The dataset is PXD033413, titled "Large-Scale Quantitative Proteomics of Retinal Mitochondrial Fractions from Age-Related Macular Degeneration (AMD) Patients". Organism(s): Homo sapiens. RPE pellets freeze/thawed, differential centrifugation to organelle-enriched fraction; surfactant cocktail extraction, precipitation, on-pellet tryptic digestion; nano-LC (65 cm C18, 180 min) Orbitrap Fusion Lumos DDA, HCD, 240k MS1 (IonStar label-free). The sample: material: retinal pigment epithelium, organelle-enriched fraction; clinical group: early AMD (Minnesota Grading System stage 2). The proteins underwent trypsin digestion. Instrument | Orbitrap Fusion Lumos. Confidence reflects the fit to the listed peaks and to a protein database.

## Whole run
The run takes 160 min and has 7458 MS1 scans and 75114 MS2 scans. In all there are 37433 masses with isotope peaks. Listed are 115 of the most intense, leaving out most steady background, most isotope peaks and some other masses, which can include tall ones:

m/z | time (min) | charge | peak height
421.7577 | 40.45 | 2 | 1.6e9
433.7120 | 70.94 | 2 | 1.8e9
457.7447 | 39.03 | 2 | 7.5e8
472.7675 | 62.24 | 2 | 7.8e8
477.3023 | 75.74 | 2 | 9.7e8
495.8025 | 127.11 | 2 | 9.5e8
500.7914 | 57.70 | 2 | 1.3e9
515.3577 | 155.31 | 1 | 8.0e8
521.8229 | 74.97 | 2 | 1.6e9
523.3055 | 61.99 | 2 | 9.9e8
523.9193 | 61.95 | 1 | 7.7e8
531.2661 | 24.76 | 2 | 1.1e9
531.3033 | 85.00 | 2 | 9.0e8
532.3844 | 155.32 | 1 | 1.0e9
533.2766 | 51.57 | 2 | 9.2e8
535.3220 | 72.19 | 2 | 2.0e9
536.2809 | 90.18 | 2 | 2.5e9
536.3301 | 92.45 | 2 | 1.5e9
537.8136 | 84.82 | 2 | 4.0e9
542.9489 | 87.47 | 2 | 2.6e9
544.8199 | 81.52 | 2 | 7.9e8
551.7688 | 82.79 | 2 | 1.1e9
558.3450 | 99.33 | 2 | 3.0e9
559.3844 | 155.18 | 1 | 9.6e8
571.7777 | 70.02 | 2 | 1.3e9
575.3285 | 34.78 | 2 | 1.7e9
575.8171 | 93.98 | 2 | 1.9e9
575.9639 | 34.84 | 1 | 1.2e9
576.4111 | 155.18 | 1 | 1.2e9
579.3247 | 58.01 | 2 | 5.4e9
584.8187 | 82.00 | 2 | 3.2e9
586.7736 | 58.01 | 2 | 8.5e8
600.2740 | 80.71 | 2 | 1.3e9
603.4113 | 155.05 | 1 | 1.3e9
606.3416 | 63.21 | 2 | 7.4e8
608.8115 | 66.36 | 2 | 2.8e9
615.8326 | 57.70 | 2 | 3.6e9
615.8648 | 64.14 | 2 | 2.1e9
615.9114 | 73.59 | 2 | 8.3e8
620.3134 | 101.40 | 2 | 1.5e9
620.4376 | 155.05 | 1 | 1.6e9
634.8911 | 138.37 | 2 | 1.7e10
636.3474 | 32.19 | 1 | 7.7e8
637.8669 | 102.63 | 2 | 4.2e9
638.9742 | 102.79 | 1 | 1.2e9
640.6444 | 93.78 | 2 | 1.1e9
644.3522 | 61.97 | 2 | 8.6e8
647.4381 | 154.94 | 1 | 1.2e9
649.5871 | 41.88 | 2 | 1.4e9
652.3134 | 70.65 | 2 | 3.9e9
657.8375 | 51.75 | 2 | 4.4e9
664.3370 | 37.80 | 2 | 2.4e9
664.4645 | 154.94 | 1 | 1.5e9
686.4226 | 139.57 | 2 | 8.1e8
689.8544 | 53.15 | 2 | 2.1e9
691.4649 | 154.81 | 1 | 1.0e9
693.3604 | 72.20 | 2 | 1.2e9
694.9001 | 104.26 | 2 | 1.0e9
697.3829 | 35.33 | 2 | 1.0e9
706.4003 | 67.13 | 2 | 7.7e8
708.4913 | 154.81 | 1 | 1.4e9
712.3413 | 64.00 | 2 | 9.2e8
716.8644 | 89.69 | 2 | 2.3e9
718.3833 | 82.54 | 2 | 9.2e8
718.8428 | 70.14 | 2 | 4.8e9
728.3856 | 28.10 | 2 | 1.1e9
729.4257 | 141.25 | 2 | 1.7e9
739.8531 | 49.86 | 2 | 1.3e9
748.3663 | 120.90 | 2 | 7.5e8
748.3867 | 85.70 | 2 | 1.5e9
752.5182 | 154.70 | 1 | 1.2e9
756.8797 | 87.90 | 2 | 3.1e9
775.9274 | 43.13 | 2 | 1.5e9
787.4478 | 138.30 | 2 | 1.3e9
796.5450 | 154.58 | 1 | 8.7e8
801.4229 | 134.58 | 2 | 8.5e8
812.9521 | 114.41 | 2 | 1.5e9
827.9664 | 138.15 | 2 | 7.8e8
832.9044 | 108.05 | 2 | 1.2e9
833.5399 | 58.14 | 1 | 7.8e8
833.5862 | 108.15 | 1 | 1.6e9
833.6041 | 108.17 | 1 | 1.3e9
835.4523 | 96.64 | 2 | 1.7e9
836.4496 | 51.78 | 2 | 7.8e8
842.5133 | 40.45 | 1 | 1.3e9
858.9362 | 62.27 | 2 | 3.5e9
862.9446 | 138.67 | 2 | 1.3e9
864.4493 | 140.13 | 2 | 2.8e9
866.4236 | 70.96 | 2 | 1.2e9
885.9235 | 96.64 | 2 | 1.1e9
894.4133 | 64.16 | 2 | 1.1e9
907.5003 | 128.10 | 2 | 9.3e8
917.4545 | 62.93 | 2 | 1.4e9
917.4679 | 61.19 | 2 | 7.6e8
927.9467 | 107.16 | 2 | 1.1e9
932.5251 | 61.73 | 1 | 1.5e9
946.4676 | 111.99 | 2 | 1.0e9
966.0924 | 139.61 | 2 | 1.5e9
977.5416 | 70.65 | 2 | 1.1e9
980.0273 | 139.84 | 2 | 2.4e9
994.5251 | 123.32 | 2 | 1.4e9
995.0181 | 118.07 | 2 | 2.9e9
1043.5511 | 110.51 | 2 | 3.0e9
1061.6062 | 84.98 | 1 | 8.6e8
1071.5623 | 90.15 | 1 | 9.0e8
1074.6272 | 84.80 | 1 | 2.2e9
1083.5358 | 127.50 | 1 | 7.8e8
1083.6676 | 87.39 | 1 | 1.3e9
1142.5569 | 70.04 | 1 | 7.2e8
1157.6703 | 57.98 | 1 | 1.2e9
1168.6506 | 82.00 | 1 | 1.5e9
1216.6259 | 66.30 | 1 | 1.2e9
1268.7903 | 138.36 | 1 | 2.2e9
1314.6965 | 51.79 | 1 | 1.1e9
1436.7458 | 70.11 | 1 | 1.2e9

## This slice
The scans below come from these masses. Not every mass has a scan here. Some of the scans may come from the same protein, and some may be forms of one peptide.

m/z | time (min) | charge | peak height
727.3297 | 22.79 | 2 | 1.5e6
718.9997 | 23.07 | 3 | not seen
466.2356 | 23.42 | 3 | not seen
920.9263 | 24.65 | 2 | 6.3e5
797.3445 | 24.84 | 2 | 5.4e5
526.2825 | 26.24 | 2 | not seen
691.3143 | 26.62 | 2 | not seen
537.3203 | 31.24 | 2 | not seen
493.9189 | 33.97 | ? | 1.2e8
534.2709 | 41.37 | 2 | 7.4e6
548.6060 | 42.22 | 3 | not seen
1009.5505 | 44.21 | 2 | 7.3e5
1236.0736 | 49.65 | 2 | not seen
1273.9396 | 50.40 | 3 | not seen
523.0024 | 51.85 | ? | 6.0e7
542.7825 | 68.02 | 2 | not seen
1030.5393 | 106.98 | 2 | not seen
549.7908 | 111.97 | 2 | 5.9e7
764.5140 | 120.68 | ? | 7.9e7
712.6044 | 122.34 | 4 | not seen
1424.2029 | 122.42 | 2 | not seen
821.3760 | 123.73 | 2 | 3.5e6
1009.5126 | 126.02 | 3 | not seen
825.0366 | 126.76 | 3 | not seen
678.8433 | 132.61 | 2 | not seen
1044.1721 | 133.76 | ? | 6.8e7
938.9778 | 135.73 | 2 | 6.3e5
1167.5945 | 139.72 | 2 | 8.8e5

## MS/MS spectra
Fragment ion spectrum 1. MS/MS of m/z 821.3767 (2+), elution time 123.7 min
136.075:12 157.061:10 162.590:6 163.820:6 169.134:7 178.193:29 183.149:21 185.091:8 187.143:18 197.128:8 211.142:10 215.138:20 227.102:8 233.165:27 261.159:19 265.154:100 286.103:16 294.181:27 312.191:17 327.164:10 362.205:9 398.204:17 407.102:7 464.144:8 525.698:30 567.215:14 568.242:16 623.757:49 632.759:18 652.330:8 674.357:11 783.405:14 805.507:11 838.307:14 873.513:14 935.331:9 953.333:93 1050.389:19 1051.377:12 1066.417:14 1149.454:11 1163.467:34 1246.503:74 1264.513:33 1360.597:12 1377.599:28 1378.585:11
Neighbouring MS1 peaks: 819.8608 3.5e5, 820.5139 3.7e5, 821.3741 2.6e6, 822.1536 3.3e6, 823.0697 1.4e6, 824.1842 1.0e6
Peptide matches:
  SSEC[+57.0215]MKDDPITLFV [0.99]
From: Neutral alpha-glucosidase AB (GANAB, Q14697)
Labelled peaks: 265.154 [y2], 953.333 [b8], 1246.503 [b11-H2O], 623.757 [b11-H2O++], 1163.467 [b10], 1264.513 [b11], 525.698 [b9++], 1377.599 [b12], 233.165 [internal-LF-CO], 294.181 [internal-PIT-H2O], 183.149 [internal-PI-CO], 215.138 [internal-IT], 261.159 [internal-LF], 1050.389 [b9], 187.143 [internal-IT-CO], 632.759 [b11++], 312.191 [internal-PIT], 286.103 [b3-H2O], 838.307 [b7], 157.061 [b2-H2O], 211.142 [internal-PI], 362.205 [internal-TLF], 935.331 [b8-H2O], 197.128 [internal-IT-H2O], 464.144 [b4]

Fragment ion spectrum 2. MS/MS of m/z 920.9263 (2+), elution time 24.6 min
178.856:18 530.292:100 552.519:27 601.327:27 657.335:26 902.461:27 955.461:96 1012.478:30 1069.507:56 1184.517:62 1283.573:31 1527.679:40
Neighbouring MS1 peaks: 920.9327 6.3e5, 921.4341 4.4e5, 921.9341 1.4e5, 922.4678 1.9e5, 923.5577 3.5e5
Peptide matches:
  NAKDEVDGGPPC[+57.0215]APGGTAK [0.90]
From: Cell cycle control protein 50A (TMEM30A, Q9NV96)
Labelled peaks: 530.292 [y6], 955.461 [y10], 1184.517 [y13], 1069.507 [y12], 1527.679 [y16], 1283.573 [y14], 1012.478 [y11], 601.327 [y7]

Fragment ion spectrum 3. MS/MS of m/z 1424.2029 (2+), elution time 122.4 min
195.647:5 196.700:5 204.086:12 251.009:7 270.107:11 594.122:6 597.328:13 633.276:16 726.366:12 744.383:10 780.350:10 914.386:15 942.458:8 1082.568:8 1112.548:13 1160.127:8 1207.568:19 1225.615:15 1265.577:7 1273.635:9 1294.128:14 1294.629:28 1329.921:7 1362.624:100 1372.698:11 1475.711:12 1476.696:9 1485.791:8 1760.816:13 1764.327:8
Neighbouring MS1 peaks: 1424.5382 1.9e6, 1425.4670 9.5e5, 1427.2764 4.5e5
Peptide matches:
  IFPGDTILETGEVIPPMKEFPDQHH [0.90]
From: NADH dehydrogenase [ubiquinone] 1 beta subcomplex subunit 6 (NDUFB6, O95139)
Labelled peaks: 1362.624 [y11], 1294.629 [y23++ isotope], 633.276 [y5], 1294.128 [y23++], 1760.816 [y15], 597.328 [internal-PGDTIL], 1475.711 [y12], 1372.698 [b13], 270.107 [internal-PGD], 744.383 [b7], 780.350 [y6], 1273.635 [b12], 1485.791 [b14], 1265.577 [y10]

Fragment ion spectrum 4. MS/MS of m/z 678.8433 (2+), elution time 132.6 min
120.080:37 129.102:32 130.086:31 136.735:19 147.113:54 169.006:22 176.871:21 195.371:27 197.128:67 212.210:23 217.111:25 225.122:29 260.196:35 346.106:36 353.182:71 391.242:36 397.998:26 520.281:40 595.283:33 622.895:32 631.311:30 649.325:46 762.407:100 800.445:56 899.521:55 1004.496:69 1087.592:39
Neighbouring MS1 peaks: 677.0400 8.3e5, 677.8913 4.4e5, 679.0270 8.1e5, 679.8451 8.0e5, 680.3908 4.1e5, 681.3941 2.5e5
Peptide matches:
  [-17.0265]-QIQNQLEEMLK [0.99]
From: BAR/IMD domain-containing adapter protein 2 (BAIAP2, Q9UQB8)
Labelled peaks: 762.407 [y6], 353.182 [b3], 1004.496 [y8], 197.128 [a2], 147.113 [y1], 649.325 [y5], 520.281 [y4], 391.242 [y3], 260.196 [y2], 595.283 [b5], 129.102 [y1-H2O], 130.086 [y1-NH3], 631.311 [y5-H2O], 225.122 [b2]

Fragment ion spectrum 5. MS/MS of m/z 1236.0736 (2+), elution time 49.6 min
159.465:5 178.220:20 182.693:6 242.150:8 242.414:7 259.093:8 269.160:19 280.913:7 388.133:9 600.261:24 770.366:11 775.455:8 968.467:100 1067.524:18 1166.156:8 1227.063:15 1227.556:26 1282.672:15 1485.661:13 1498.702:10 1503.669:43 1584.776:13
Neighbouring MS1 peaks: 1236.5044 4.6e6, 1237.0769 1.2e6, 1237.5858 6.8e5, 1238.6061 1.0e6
Peptide matches:
  LQEEEEESNTSKVPTAVSEDHL [0.90]
From: Choline/ethanolamine transporter FLVCR2 (FLVCR2, Q9UPI3)
Labelled peaks: 968.467 [y9], 1503.669 [b13], 1227.556 [precursor-NH3++], 600.261 [y5], 269.160 [y2], 1067.524 [y10], 1227.063 [precursor-H2O++], 1282.672 [y12], 1485.661 [b13-H2O], 1584.776 [y15], 770.366 [y7], 388.133 [internal-EEE], 242.150 [b2], 259.093 [internal-EE]

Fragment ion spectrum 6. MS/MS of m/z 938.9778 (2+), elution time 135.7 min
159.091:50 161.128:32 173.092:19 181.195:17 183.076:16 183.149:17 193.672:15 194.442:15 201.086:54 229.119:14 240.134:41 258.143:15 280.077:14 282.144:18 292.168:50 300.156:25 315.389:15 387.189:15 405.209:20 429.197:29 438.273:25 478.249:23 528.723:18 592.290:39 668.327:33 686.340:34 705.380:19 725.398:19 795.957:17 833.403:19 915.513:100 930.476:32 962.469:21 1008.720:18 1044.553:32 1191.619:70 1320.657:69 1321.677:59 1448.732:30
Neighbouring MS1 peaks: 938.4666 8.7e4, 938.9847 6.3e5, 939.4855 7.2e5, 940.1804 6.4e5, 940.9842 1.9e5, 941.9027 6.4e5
Peptide matches: none found

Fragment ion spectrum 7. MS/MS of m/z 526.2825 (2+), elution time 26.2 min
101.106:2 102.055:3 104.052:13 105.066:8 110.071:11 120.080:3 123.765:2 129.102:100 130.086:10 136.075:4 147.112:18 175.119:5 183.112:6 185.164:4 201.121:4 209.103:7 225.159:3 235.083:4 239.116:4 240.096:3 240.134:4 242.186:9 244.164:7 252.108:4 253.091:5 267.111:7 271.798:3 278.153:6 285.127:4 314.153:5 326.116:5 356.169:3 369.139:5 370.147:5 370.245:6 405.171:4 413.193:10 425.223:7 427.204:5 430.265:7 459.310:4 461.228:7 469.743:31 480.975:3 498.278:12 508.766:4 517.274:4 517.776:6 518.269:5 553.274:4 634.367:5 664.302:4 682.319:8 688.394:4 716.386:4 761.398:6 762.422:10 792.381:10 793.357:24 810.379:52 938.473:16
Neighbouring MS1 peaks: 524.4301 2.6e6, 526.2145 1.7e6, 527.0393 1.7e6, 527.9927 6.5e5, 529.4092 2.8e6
Peptide matches:
  IKQEQFMK [0.99]
From: Small ribosomal subunit protein uS15m (MRPS15, P82914)
Labelled peaks: 129.102 [y1-H2O], 810.379 [y6], 469.743 [y7++], 793.357 [y6-NH3], 147.112 [y1], 938.473 [y7], 104.052 [Imm-M], 130.086 [y1-NH3], 242.186 [b2], 682.319 [y5], 425.223 [y3], 461.228 [y7-NH3++], 370.245 [b3], 278.153 [y2], 517.776 [precursor-NH3++], 517.274 [precursor-H2O++], 553.274 [y4], 225.159 [b2-NH3], 102.055 [Imm-E], 120.080 [Imm-F], 101.106 [Imm-K]

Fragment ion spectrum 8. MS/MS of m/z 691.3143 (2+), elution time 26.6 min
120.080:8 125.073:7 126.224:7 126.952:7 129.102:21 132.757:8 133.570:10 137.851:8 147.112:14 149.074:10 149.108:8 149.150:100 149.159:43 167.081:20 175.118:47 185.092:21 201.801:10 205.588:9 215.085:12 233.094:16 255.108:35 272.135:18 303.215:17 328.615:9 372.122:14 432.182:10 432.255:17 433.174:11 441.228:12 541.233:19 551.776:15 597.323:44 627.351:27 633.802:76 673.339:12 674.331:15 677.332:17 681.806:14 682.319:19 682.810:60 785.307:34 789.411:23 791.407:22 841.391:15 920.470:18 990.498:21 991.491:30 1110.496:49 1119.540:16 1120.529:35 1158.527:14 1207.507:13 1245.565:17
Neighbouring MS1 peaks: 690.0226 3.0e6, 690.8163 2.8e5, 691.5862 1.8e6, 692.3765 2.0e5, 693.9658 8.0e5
Peptide matches:
  DRPGDEDWVHR [0.99]
From: Coiled-coil domain-containing protein 22 (CCDC22, O60826)
Labelled peaks: 633.802 [y10++], 682.810 [precursor-NH3++], 1110.496 [y9], 175.118 [y1], 597.323 [y4], 255.108 [b2-NH3], 785.307 [b7], 541.233 [b5], 682.319 [precursor-H2O++], 272.135 [b2], 841.391 [y6], 1207.507 [b10]

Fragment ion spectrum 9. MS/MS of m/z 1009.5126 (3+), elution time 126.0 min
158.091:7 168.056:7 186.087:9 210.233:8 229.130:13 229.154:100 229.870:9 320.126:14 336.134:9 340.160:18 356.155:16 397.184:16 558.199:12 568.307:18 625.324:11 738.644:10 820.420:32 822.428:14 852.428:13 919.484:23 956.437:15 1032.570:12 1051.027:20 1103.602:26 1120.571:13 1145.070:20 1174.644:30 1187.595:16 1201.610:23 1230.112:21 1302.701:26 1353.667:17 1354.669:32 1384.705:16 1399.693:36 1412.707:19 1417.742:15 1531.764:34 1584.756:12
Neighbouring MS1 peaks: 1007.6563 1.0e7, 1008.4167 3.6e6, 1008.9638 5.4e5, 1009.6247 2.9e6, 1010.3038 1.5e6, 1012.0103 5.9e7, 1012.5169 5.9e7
Peptide matches:
  GDFFPPERPQQLPHGLGGIGMGLGPGGQPI [0.90]
From: Heterogeneous nuclear ribonucleoprotein M (HNRNPM, P52272)
Labelled peaks: 229.154 [y2], 1399.693 [b28++], 1201.610 [b23++], 1230.112 [b24++], 1145.070 [b22++], 1051.027 [b20++], 1412.707 [b12], 568.307 [y6], 340.160 [internal-PGGQ], 1384.705 [a12], 320.126 [b3], 852.428 [b15++], 625.324 [y7]

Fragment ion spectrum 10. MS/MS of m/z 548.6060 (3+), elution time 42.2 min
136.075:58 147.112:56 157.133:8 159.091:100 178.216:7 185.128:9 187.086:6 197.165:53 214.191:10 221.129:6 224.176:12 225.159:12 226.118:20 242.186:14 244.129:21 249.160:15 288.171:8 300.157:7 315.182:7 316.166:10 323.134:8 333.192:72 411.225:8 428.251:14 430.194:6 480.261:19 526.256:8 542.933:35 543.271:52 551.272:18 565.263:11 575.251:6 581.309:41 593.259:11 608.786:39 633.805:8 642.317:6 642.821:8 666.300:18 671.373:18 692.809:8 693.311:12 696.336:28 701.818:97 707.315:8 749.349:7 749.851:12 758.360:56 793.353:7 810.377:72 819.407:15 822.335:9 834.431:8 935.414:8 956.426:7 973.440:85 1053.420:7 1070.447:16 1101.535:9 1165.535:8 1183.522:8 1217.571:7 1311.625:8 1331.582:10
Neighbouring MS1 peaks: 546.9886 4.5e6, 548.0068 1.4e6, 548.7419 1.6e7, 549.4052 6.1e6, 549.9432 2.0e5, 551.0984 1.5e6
Peptide matches:
  KIADDKYNDTFWK [0.99]
From: Endoplasmin (HSP90B1, P14625)
Labelled peaks: 159.091 [Imm-W], 701.818 [y11++], 973.440 [y7], 333.192 [y2], 810.377 [y6], 136.075 [Imm-Y], 147.112 [y1], 758.360 [y12++], 543.271 [precursor-NH3+++ isotope], 581.309 [y4], 608.786 [y9++], 542.933 [precursor-NH3+++], 696.336 [y5], 244.129 [internal-DK], 480.261 [y3], 666.300 [y10++], 551.272 [y8++], 671.373 [b6], 428.251 [b4], 242.186 [b2], 749.851 [y12-NH3++], 225.159 [b2-NH3], 224.176 [b2-H2O], 693.311 [y11-NH3++], 1331.582 [y10], 214.191 [a2], 316.166 [y2-NH3], 1101.535 [y8], 185.128 [internal-IA], 692.809 [y11-H2O++], 834.431 [b7], 1311.625 [b11], 526.256 [b5-NH3], 157.133 [internal-IA-CO], 411.225 [b4-NH3], 749.349 [b12++], 315.182 [y2-H2O], 793.353 [y6-NH3], 300.157 [internal-IAD], 430.194 [internal-ADDK]

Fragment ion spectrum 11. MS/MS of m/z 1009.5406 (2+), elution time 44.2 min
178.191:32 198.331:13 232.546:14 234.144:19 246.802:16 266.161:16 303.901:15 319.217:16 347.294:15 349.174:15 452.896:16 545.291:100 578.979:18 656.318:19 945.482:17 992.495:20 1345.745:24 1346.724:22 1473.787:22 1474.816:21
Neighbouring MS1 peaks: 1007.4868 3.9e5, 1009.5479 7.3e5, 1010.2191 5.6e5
Peptide matches:
  KHNLGINNNNILQPVDSK [0.90]
From: Macoilin (MACO1, Q8N5G2)
Labelled peaks: 545.291 [y5], 1345.745 [b12], 1473.787 [b13], 656.318 [y6-NH3], 234.144 [y2], 945.482 [y17++], 266.161 [b2], 349.174 [y3]

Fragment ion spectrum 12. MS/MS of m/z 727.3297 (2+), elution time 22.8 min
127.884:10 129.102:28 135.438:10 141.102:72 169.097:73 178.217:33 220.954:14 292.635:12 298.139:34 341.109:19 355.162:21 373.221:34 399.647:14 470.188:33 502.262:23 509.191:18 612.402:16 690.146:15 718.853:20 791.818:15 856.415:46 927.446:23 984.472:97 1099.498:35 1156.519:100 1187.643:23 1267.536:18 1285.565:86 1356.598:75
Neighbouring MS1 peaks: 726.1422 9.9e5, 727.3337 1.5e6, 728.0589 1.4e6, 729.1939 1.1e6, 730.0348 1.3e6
Peptide matches:
  PAEGDGAQPEETPR [0.99]
From: Neutral alpha-glucosidase AB (GANAB, Q14697)
Labelled peaks: 1156.519 [y11], 984.472 [y9], 1285.565 [y12], 1356.598 [y13], 169.097 [b2], 141.102 [a2], 856.415 [y7], 1099.498 [y10], 298.139 [b3], 373.221 [y3], 470.188 [b5], 502.262 [y4], 927.446 [y8], 355.162 [b4]

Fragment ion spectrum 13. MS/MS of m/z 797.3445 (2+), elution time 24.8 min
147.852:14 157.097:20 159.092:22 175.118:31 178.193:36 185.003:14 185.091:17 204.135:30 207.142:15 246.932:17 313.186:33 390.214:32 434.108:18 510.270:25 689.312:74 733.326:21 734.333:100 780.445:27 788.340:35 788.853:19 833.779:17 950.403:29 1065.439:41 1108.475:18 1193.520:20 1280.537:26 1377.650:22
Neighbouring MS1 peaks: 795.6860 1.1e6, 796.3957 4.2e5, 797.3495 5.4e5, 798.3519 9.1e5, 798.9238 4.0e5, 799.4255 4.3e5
Peptide matches:
  ESPSKDSEPSC[+57.0215]WGK [0.99]
From: Plakophilin-4 (PKP4, Q99569)
Labelled peaks: 734.333 [y6], 689.312 [y12++], 1065.439 [y9], 788.340 [precursor-H2O++], 313.186 [internal-PSK], 390.214 [y3], 204.135 [y2], 950.403 [y8], 1280.537 [y11], 159.092 [Imm-W], 1193.520 [y10], 157.097 [internal-SP-CO], 185.091 [internal-SP]

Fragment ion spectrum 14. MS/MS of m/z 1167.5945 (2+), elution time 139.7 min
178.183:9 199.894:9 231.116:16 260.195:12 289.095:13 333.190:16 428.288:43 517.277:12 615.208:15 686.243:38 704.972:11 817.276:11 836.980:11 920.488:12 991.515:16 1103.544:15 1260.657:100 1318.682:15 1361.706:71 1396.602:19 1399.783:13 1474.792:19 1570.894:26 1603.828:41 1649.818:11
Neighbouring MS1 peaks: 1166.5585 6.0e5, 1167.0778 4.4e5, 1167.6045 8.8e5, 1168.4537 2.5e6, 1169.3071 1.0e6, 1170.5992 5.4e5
Peptide matches:
  VMVC[+57.0215]QLEITPATSLEALTMAR [0.90]
From: Ribokinase (RBKS, Q9H477)
Labelled peaks: 1260.657 [y12], 1361.706 [y13], 1603.828 [y15], 1474.792 [y14], 991.515 [y9], 231.116 [b2], 289.095 [internal-C[+57.0215]Q]

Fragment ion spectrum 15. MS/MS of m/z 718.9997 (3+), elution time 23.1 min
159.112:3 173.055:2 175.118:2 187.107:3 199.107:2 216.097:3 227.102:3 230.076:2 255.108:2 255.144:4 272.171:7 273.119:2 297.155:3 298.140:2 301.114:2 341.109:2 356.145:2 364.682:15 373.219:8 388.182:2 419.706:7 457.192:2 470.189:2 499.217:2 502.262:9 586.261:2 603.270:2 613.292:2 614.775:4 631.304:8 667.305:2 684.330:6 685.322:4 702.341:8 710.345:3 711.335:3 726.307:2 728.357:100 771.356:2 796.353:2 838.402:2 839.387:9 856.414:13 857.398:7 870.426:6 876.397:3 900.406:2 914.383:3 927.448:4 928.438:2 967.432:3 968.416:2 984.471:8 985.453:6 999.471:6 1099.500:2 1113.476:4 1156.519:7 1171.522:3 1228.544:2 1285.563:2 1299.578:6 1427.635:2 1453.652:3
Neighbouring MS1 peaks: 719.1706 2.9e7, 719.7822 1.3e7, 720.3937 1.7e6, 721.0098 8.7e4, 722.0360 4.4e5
Relative to scan 12, this peptide measures about 701.33 Da heavier. Recurring here: scan 12's y3, y4, y7, y8, y9, y10, y11 and y12. Shifted by that mass: scan 12's b2 to 870.426 (b9 here), b3 to 999.471 (b10 here), b5 to 1171.522 (b12 here).
Peptide matches:
  VSQGSKDPAEGDGAQPEETPR [0.99]
From: Neutral alpha-glucosidase AB (GANAB, Q14697)
Labelled peaks: 728.357 [y6], 364.682 [y6++], 856.414 [y7], 502.262 [y4], 839.387 [y7-NH3], 631.304 [y5], 373.219 [y3], 984.471 [y9], 702.341 [b7], 419.706 [y7-H2O++], 272.171 [y2], 1156.519 [y11], 870.426 [b9], 684.330 [b7-H2O], 999.471 [b10], 1299.578 [b14], 614.775 [b13++], 255.144 [y2-NH3], 927.448 [y8], 1453.652 [y14], 159.112 [a2], 187.107 [b2], 216.097 [internal-SQ], 710.345 [y6-H2O], 711.335 [y6-NH3], 1171.522 [b12], 297.155 [b3-H2O], 227.102 [internal-PE], 199.107 [internal-TP], 838.402 [y7-H2O], 388.182 [internal-GSKD], 255.108 [internal-SQG-H2O], 301.114 [internal-GDGA], 1427.635 [b15], 230.076 [internal-GDG], 457.192 [internal-PEET], 470.189 [internal-PAEGD], 298.140 [b3-NH3], 1099.500 [y10], 173.055 [internal-GD], 586.261 [b12++], 613.292 [y5-H2O], 273.119 [internal-SQG], 356.145 [internal-PEE], 1285.563 [y12], 1228.544 [b13], 175.118 [y1]

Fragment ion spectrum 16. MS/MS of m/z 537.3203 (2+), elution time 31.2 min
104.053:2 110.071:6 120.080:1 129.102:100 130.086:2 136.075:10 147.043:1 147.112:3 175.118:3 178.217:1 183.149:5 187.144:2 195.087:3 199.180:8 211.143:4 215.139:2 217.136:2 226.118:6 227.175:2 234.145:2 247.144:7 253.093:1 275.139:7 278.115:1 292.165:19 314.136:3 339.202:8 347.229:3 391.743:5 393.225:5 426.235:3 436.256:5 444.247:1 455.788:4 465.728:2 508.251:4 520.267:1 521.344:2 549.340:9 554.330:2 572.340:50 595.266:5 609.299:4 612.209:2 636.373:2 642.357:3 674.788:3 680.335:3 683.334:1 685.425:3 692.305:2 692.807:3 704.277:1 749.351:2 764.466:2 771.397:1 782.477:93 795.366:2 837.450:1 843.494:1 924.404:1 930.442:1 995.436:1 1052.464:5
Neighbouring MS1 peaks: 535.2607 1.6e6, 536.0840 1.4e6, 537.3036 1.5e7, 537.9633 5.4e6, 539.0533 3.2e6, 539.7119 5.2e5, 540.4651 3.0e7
Peptide matches:
  YKPLPQISK [0.99]
From: Phosphatidylinositol-3-phosphatase SAC1 (SACM1L, Q9NTJ5)
Labelled peaks: 129.102 [y1-H2O], 782.477 [y7], 572.340 [y5], 292.165 [b2], 136.075 [Imm-Y], 549.340 [internal-PLPQI], 339.202 [internal-LPQ], 275.139 [b2-NH3], 226.118 [internal-PQ], 391.743 [y7++], 436.256 [internal-PLPQ], 183.149 [internal-PL-CO], 211.143 [internal-PL], 455.788 [y8++], 685.425 [y6], 147.112 [y1], 347.229 [y3], 426.235 [internal-PQIS], 764.466 [y7-H2O], 554.330 [y5-H2O], 636.373 [internal-PLPQIS], 234.145 [y2], 130.086 [y1-NH3]

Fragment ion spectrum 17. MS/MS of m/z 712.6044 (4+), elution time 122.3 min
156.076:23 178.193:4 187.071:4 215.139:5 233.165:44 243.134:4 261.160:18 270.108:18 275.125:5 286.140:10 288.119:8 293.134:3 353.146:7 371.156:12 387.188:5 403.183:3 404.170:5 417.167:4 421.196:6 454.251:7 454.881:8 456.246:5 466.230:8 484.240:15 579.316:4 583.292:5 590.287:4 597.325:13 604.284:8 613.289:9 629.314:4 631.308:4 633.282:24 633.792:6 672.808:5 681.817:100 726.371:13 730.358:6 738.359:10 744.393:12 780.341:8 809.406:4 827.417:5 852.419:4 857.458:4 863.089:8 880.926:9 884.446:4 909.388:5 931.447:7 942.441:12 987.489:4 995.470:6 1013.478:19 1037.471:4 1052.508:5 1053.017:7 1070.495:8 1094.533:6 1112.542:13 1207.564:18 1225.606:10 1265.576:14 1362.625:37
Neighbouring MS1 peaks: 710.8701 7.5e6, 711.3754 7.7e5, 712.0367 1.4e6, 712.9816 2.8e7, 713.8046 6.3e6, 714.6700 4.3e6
Same neutral mass as scan 3, in a different charge state and at about the same time. Shared peaks include scan 3's b7, y5, y6, y10 and y11.
Peptide matches:
  IFPGDTILETGEVIPPMKEFPDQHH [0.99]
From: NADH dehydrogenase [ubiquinone] 1 beta subcomplex subunit 6 (NDUFB6, O95139)
Labelled peaks: 681.817 [y11++], 233.165 [a2], 1362.625 [y11], 633.282 [y5], 156.076 [y1], 270.108 [internal-PGD], 261.160 [b2], 484.240 [internal-PGDTI], 1265.576 [y10], 597.325 [internal-PGDTIL], 371.156 [internal-PGDT], 744.393 [b7], 738.359 [y12++], 286.140 [internal-GEV], 880.926 [y15++], 863.089 [y23+++], 454.881 [y11+++], 288.119 [internal-ETG], 780.341 [y6], 931.447 [y16++], 1053.017 [y18++ isotope], 454.251 [internal-PPMK], 421.196 [y3], 730.358 [internal-PPMKEF], 387.188 [internal-GDTI], 404.170 [y3-NH3], 275.125 [y2-H2O], 583.292 [internal-PPMKE], 909.388 [y7], 215.139 [internal-TI], 1052.508 [y18++], 672.808 [y11-H2O++], 187.071 [internal-GE], 243.134 [internal-LE], 631.308 [b6], 1037.471 [y8], 852.419 [y14++], 293.134 [y2], 403.183 [y3-H2O]

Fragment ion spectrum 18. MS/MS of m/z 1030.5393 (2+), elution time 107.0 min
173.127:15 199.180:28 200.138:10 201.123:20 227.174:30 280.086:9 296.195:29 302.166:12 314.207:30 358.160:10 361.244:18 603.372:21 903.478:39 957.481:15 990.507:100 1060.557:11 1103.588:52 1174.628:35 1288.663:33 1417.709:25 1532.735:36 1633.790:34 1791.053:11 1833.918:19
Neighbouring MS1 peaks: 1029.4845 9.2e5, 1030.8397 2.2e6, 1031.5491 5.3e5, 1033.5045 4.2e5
Peptide matches:
  LISLTDENALSGNEE[+14.0157]LTVK [0.35]
  LISLTDENALSGNEELTVK[+14.0157] [0.10]
  other [0.55]
From: Endoplasmin (HSP90B1, P14625), if the peptide is right
Labelled peaks under the best match: 990.507 [y9], 1103.588 [y10], 903.478 [y8], 1532.735 [y14], 1174.628 [y11], 1633.790 [y15], 1288.663 [y12], 227.174 [b2], 314.207 [b3], 296.195 [b3-H2O], 199.180 [a2], 1417.709 [y13], 603.372 [y5], 201.123 [internal-IS], 1833.918 [y17], 957.481 [b9], 173.127 [internal-IS-CO]

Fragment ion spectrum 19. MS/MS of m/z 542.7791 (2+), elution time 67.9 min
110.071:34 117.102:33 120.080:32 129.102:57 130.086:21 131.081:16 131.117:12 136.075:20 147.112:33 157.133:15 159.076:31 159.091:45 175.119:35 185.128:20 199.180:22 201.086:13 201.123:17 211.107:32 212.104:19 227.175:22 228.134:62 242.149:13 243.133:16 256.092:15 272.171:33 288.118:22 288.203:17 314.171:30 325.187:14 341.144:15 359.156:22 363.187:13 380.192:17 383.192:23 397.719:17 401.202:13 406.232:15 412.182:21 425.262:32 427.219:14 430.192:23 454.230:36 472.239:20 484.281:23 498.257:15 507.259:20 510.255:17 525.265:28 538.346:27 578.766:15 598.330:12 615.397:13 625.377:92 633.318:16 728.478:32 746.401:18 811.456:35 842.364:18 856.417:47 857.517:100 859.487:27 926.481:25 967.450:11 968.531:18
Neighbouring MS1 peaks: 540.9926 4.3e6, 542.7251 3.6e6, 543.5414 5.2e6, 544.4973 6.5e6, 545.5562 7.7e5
Peptide matches:
  ASDWSIHLR [0.99]
From: Neutral alpha-glucosidase AB (GANAB, Q14697)
Labelled peaks: 625.377 [y5], 159.091 [Imm-W], 811.456 [y6], 175.119 [y1], 110.071 [Imm-H], 425.262 [y3], 159.076 [b2], 538.346 [y4], 926.481 [y7], 507.259 [y8++], 288.203 [y2], 397.719 [y6-NH3++], 131.081 [a2], 256.092 [b3-H2O], 406.232 [y6++], 498.257 [y8-H2O++]

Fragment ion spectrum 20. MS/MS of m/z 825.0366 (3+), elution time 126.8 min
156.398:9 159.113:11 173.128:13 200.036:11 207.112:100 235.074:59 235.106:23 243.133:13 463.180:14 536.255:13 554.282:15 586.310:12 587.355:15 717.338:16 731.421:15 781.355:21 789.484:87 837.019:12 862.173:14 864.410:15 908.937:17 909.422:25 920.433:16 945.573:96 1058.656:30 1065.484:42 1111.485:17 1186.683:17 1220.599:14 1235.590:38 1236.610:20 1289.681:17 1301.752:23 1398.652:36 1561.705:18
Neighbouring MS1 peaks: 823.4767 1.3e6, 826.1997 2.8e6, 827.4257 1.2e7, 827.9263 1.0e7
Peptide matches:
  SFEGNVFMYYGLSNFYQNHR [0.99]
From: Cell cycle control protein 50A (TMEM30A, Q9NV96)
Labelled peaks: 207.112 [a2], 1065.484 [y8], 1235.590 [y10], 1398.652 [y11], 235.106 [b2], 781.355 [b7], 1561.705 [y12], 1111.485 [y18-NH3++], 920.433 [y14++], 717.338 [y5], 864.410 [y6], 554.282 [y4]
Likely co-fragmented peptide: SM[+15.9949]LDQLGVPLYAVVK, 2+, precursor 824.95. Ions: 235.074 [b2], 789.484 [y7], 945.573 [y9], 1058.656 [y10], 1301.752 [y12]

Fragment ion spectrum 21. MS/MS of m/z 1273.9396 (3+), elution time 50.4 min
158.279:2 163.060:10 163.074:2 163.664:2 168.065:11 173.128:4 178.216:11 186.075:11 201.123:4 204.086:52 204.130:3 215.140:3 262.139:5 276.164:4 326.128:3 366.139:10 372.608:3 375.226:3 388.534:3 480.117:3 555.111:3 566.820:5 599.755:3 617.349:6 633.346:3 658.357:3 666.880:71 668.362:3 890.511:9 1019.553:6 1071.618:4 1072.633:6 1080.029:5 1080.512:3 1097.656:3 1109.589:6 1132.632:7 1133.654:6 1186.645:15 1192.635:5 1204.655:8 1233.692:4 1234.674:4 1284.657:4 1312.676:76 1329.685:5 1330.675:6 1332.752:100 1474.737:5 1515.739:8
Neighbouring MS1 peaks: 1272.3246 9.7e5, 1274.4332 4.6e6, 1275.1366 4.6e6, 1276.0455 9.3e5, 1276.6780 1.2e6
Peptide matches: unknown

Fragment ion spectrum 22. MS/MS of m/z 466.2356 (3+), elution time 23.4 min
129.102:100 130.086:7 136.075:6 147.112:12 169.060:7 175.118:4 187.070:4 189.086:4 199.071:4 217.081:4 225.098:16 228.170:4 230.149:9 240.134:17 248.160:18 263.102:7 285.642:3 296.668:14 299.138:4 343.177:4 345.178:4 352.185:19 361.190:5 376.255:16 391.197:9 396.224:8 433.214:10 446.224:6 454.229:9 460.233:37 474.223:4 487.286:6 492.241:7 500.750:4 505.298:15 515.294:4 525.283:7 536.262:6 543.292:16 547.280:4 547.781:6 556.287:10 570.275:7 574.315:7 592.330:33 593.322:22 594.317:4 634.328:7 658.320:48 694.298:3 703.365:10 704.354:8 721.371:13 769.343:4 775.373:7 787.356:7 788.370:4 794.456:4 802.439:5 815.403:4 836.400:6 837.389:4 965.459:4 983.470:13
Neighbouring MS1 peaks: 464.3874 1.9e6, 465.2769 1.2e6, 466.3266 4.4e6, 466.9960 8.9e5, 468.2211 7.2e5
Peptide matches:
  EGVKFDESEKTK [0.99]
From: Endoplasmin (HSP90B1, P14625)
Labelled peaks: 129.102 [y1-H2O], 658.320 [b6-H2O], 460.233 [precursor-H2O+++], 592.330 [y5], 352.185 [y6-H2O++], 248.160 [y2], 376.255 [y3], 543.292 [b5-H2O], 505.298 [y4], 296.668 [y5++], 721.371 [y6], 983.470 [y8], 147.112 [y1], 556.287 [y9++], 703.365 [y6-H2O], 230.149 [y2-H2O], 391.197 [internal-KFD], 704.354 [y6-NH3], 396.224 [b4-H2O], 263.102 [internal-FD], 787.356 [b7-H2O], 574.315 [y5-H2O], 634.328 [y11++], 130.086 [y1-NH3], 492.241 [y8++], 169.060 [b2-H2O], 836.400 [y7], 487.286 [y4-H2O], 446.224 [internal-SEKT], 361.190 [y6++], 474.223 [internal-ESEK], 217.081 [internal-ES], 965.459 [y8-H2O], 345.178 [internal-SEK], 199.071 [internal-ES-H2O], 547.280 [y9-H2O++], 228.170 [internal-VK], 187.070 [b2], 189.086 [internal-ES-CO]

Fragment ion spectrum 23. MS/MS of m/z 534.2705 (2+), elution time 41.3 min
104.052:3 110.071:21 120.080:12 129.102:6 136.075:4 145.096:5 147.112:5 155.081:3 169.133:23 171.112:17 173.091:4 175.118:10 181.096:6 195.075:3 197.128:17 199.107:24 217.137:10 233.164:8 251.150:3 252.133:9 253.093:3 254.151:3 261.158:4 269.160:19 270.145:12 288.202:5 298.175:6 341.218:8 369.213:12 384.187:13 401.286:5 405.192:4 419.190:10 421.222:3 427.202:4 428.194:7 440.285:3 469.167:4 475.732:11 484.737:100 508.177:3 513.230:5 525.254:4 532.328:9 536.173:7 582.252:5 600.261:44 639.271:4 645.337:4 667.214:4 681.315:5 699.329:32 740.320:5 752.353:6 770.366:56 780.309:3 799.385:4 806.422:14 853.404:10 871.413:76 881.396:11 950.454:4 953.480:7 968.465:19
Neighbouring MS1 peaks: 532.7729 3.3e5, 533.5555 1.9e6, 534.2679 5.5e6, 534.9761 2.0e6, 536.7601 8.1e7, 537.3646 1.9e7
Against scan 5, the neutral mass is about 1403.61 Da lighter. The peaks in common include scan 5's y2, y5, y7 and y9.
Peptide matches:
  VPTAVSEDHL [0.99]
From: Choline/ethanolamine transporter FLVCR2 (FLVCR2, Q9UPI3)
Labelled peaks: 484.737 [y9++], 871.413 [y8], 770.366 [y7], 600.261 [y5], 699.329 [y6], 199.107 [internal-PT], 169.133 [a2], 110.071 [Imm-H], 968.465 [y9], 269.160 [y2], 197.128 [b2], 171.112 [internal-AV], 384.187 [y3], 369.213 [b4], 270.145 [internal-PTA], 475.732 [y9-H2O++], 853.404 [y8-H2O], 252.133 [internal-PTA-H2O], 341.218 [a4], 298.175 [b3], 752.353 [y7-H2O], 181.096 [internal-PT-H2O], 681.315 [y6-H2O], 582.252 [y5-H2O], 513.230 [y4], 145.096 [internal-TA-CO], 427.202 [y8-H2O++], 173.091 [internal-TA], 469.167 [internal-SEDH], 799.385 [b8], 950.454 [y9-H2O], 251.150 [y2-H2O], 155.081 [internal-TA-H2O], 253.093 [internal-DH]

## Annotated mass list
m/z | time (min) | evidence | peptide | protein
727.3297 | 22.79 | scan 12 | PAEGDGAQPEETPR | GANAB
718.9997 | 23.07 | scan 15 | VSQGSKDPAEGDGAQPEETPR | GANAB
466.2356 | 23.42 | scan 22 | EGVKFDESEKTK | HSP90B1
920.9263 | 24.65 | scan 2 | NAKDEVDGGPPC[+57.0215]APGGTAK | TMEM30A
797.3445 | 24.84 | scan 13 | ESPSKDSEPSC[+57.0215]WGK | PKP4
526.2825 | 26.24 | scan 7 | IKQEQFMK | MRPS15
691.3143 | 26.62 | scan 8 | DRPGDEDWVHR | CCDC22
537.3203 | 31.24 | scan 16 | YKPLPQISK | SACM1L
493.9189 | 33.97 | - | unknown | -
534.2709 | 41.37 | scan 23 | VPTAVSEDHL | FLVCR2
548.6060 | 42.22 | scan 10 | KIADDKYNDTFWK | HSP90B1
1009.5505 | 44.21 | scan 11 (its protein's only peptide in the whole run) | KHNLGINNNNILQPVDSK | MACO1 (rests on one peptide)
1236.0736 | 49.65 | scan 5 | LQEEEEESNTSKVPTAVSEDHL | FLVCR2
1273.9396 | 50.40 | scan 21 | unknown | -
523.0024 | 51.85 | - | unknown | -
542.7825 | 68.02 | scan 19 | ASDWSIHLR | GANAB
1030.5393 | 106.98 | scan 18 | LISLTDENALSGNEE[+14.0157]LTVK (only a guess) | HSP90B1, if the peptide is right
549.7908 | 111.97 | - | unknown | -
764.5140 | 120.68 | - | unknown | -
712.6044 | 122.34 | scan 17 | IFPGDTILETGEVIPPMKEFPDQHH | NDUFB6
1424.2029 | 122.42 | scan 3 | IFPGDTILETGEVIPPMKEFPDQHH | NDUFB6
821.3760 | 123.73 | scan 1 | SSEC[+57.0215]MKDDPITLFV | GANAB
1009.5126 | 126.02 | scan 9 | GDFFPPERPQQLPHGLGGIGMGLGPGGQPI | HNRNPM
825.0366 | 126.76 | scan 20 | SFEGNVFMYYGLSNFYQNHR | TMEM30A
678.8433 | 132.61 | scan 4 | [-17.0265]-QIQNQLEEMLK | BAIAP2
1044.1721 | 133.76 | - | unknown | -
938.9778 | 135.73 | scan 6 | unknown | -
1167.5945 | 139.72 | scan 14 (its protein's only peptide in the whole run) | VMVC[+57.0215]QLEITPATSLEALTMAR | RBKS (rests on one peptide)

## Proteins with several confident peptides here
- Scans 1, 12, 15 and 19: 4 peptides of Neutral alpha-glucosidase AB (GANAB, Q14697). These scans cover residues 186-206, 819-832 and 936-944 of its 944 residues.
- Scans 2 and 20: 2 peptides of Cell cycle control protein 50A (TMEM30A, Q9NV96). These scans cover residues 6-24 and 113-132 of its 361 residues.
- Scans 5 and 23: 2 peptides of Choline/ethanolamine transporter FLVCR2 (FLVCR2, Q9UPI3). These scans cover residues 505-526 of its 526 residues.
- Scans 10 and 22: 2 peptides of Endoplasmin (HSP90B1, P14625). These scans cover residues 474-486 and 594-605 of its 803 residues. Scan 18 may belong here too.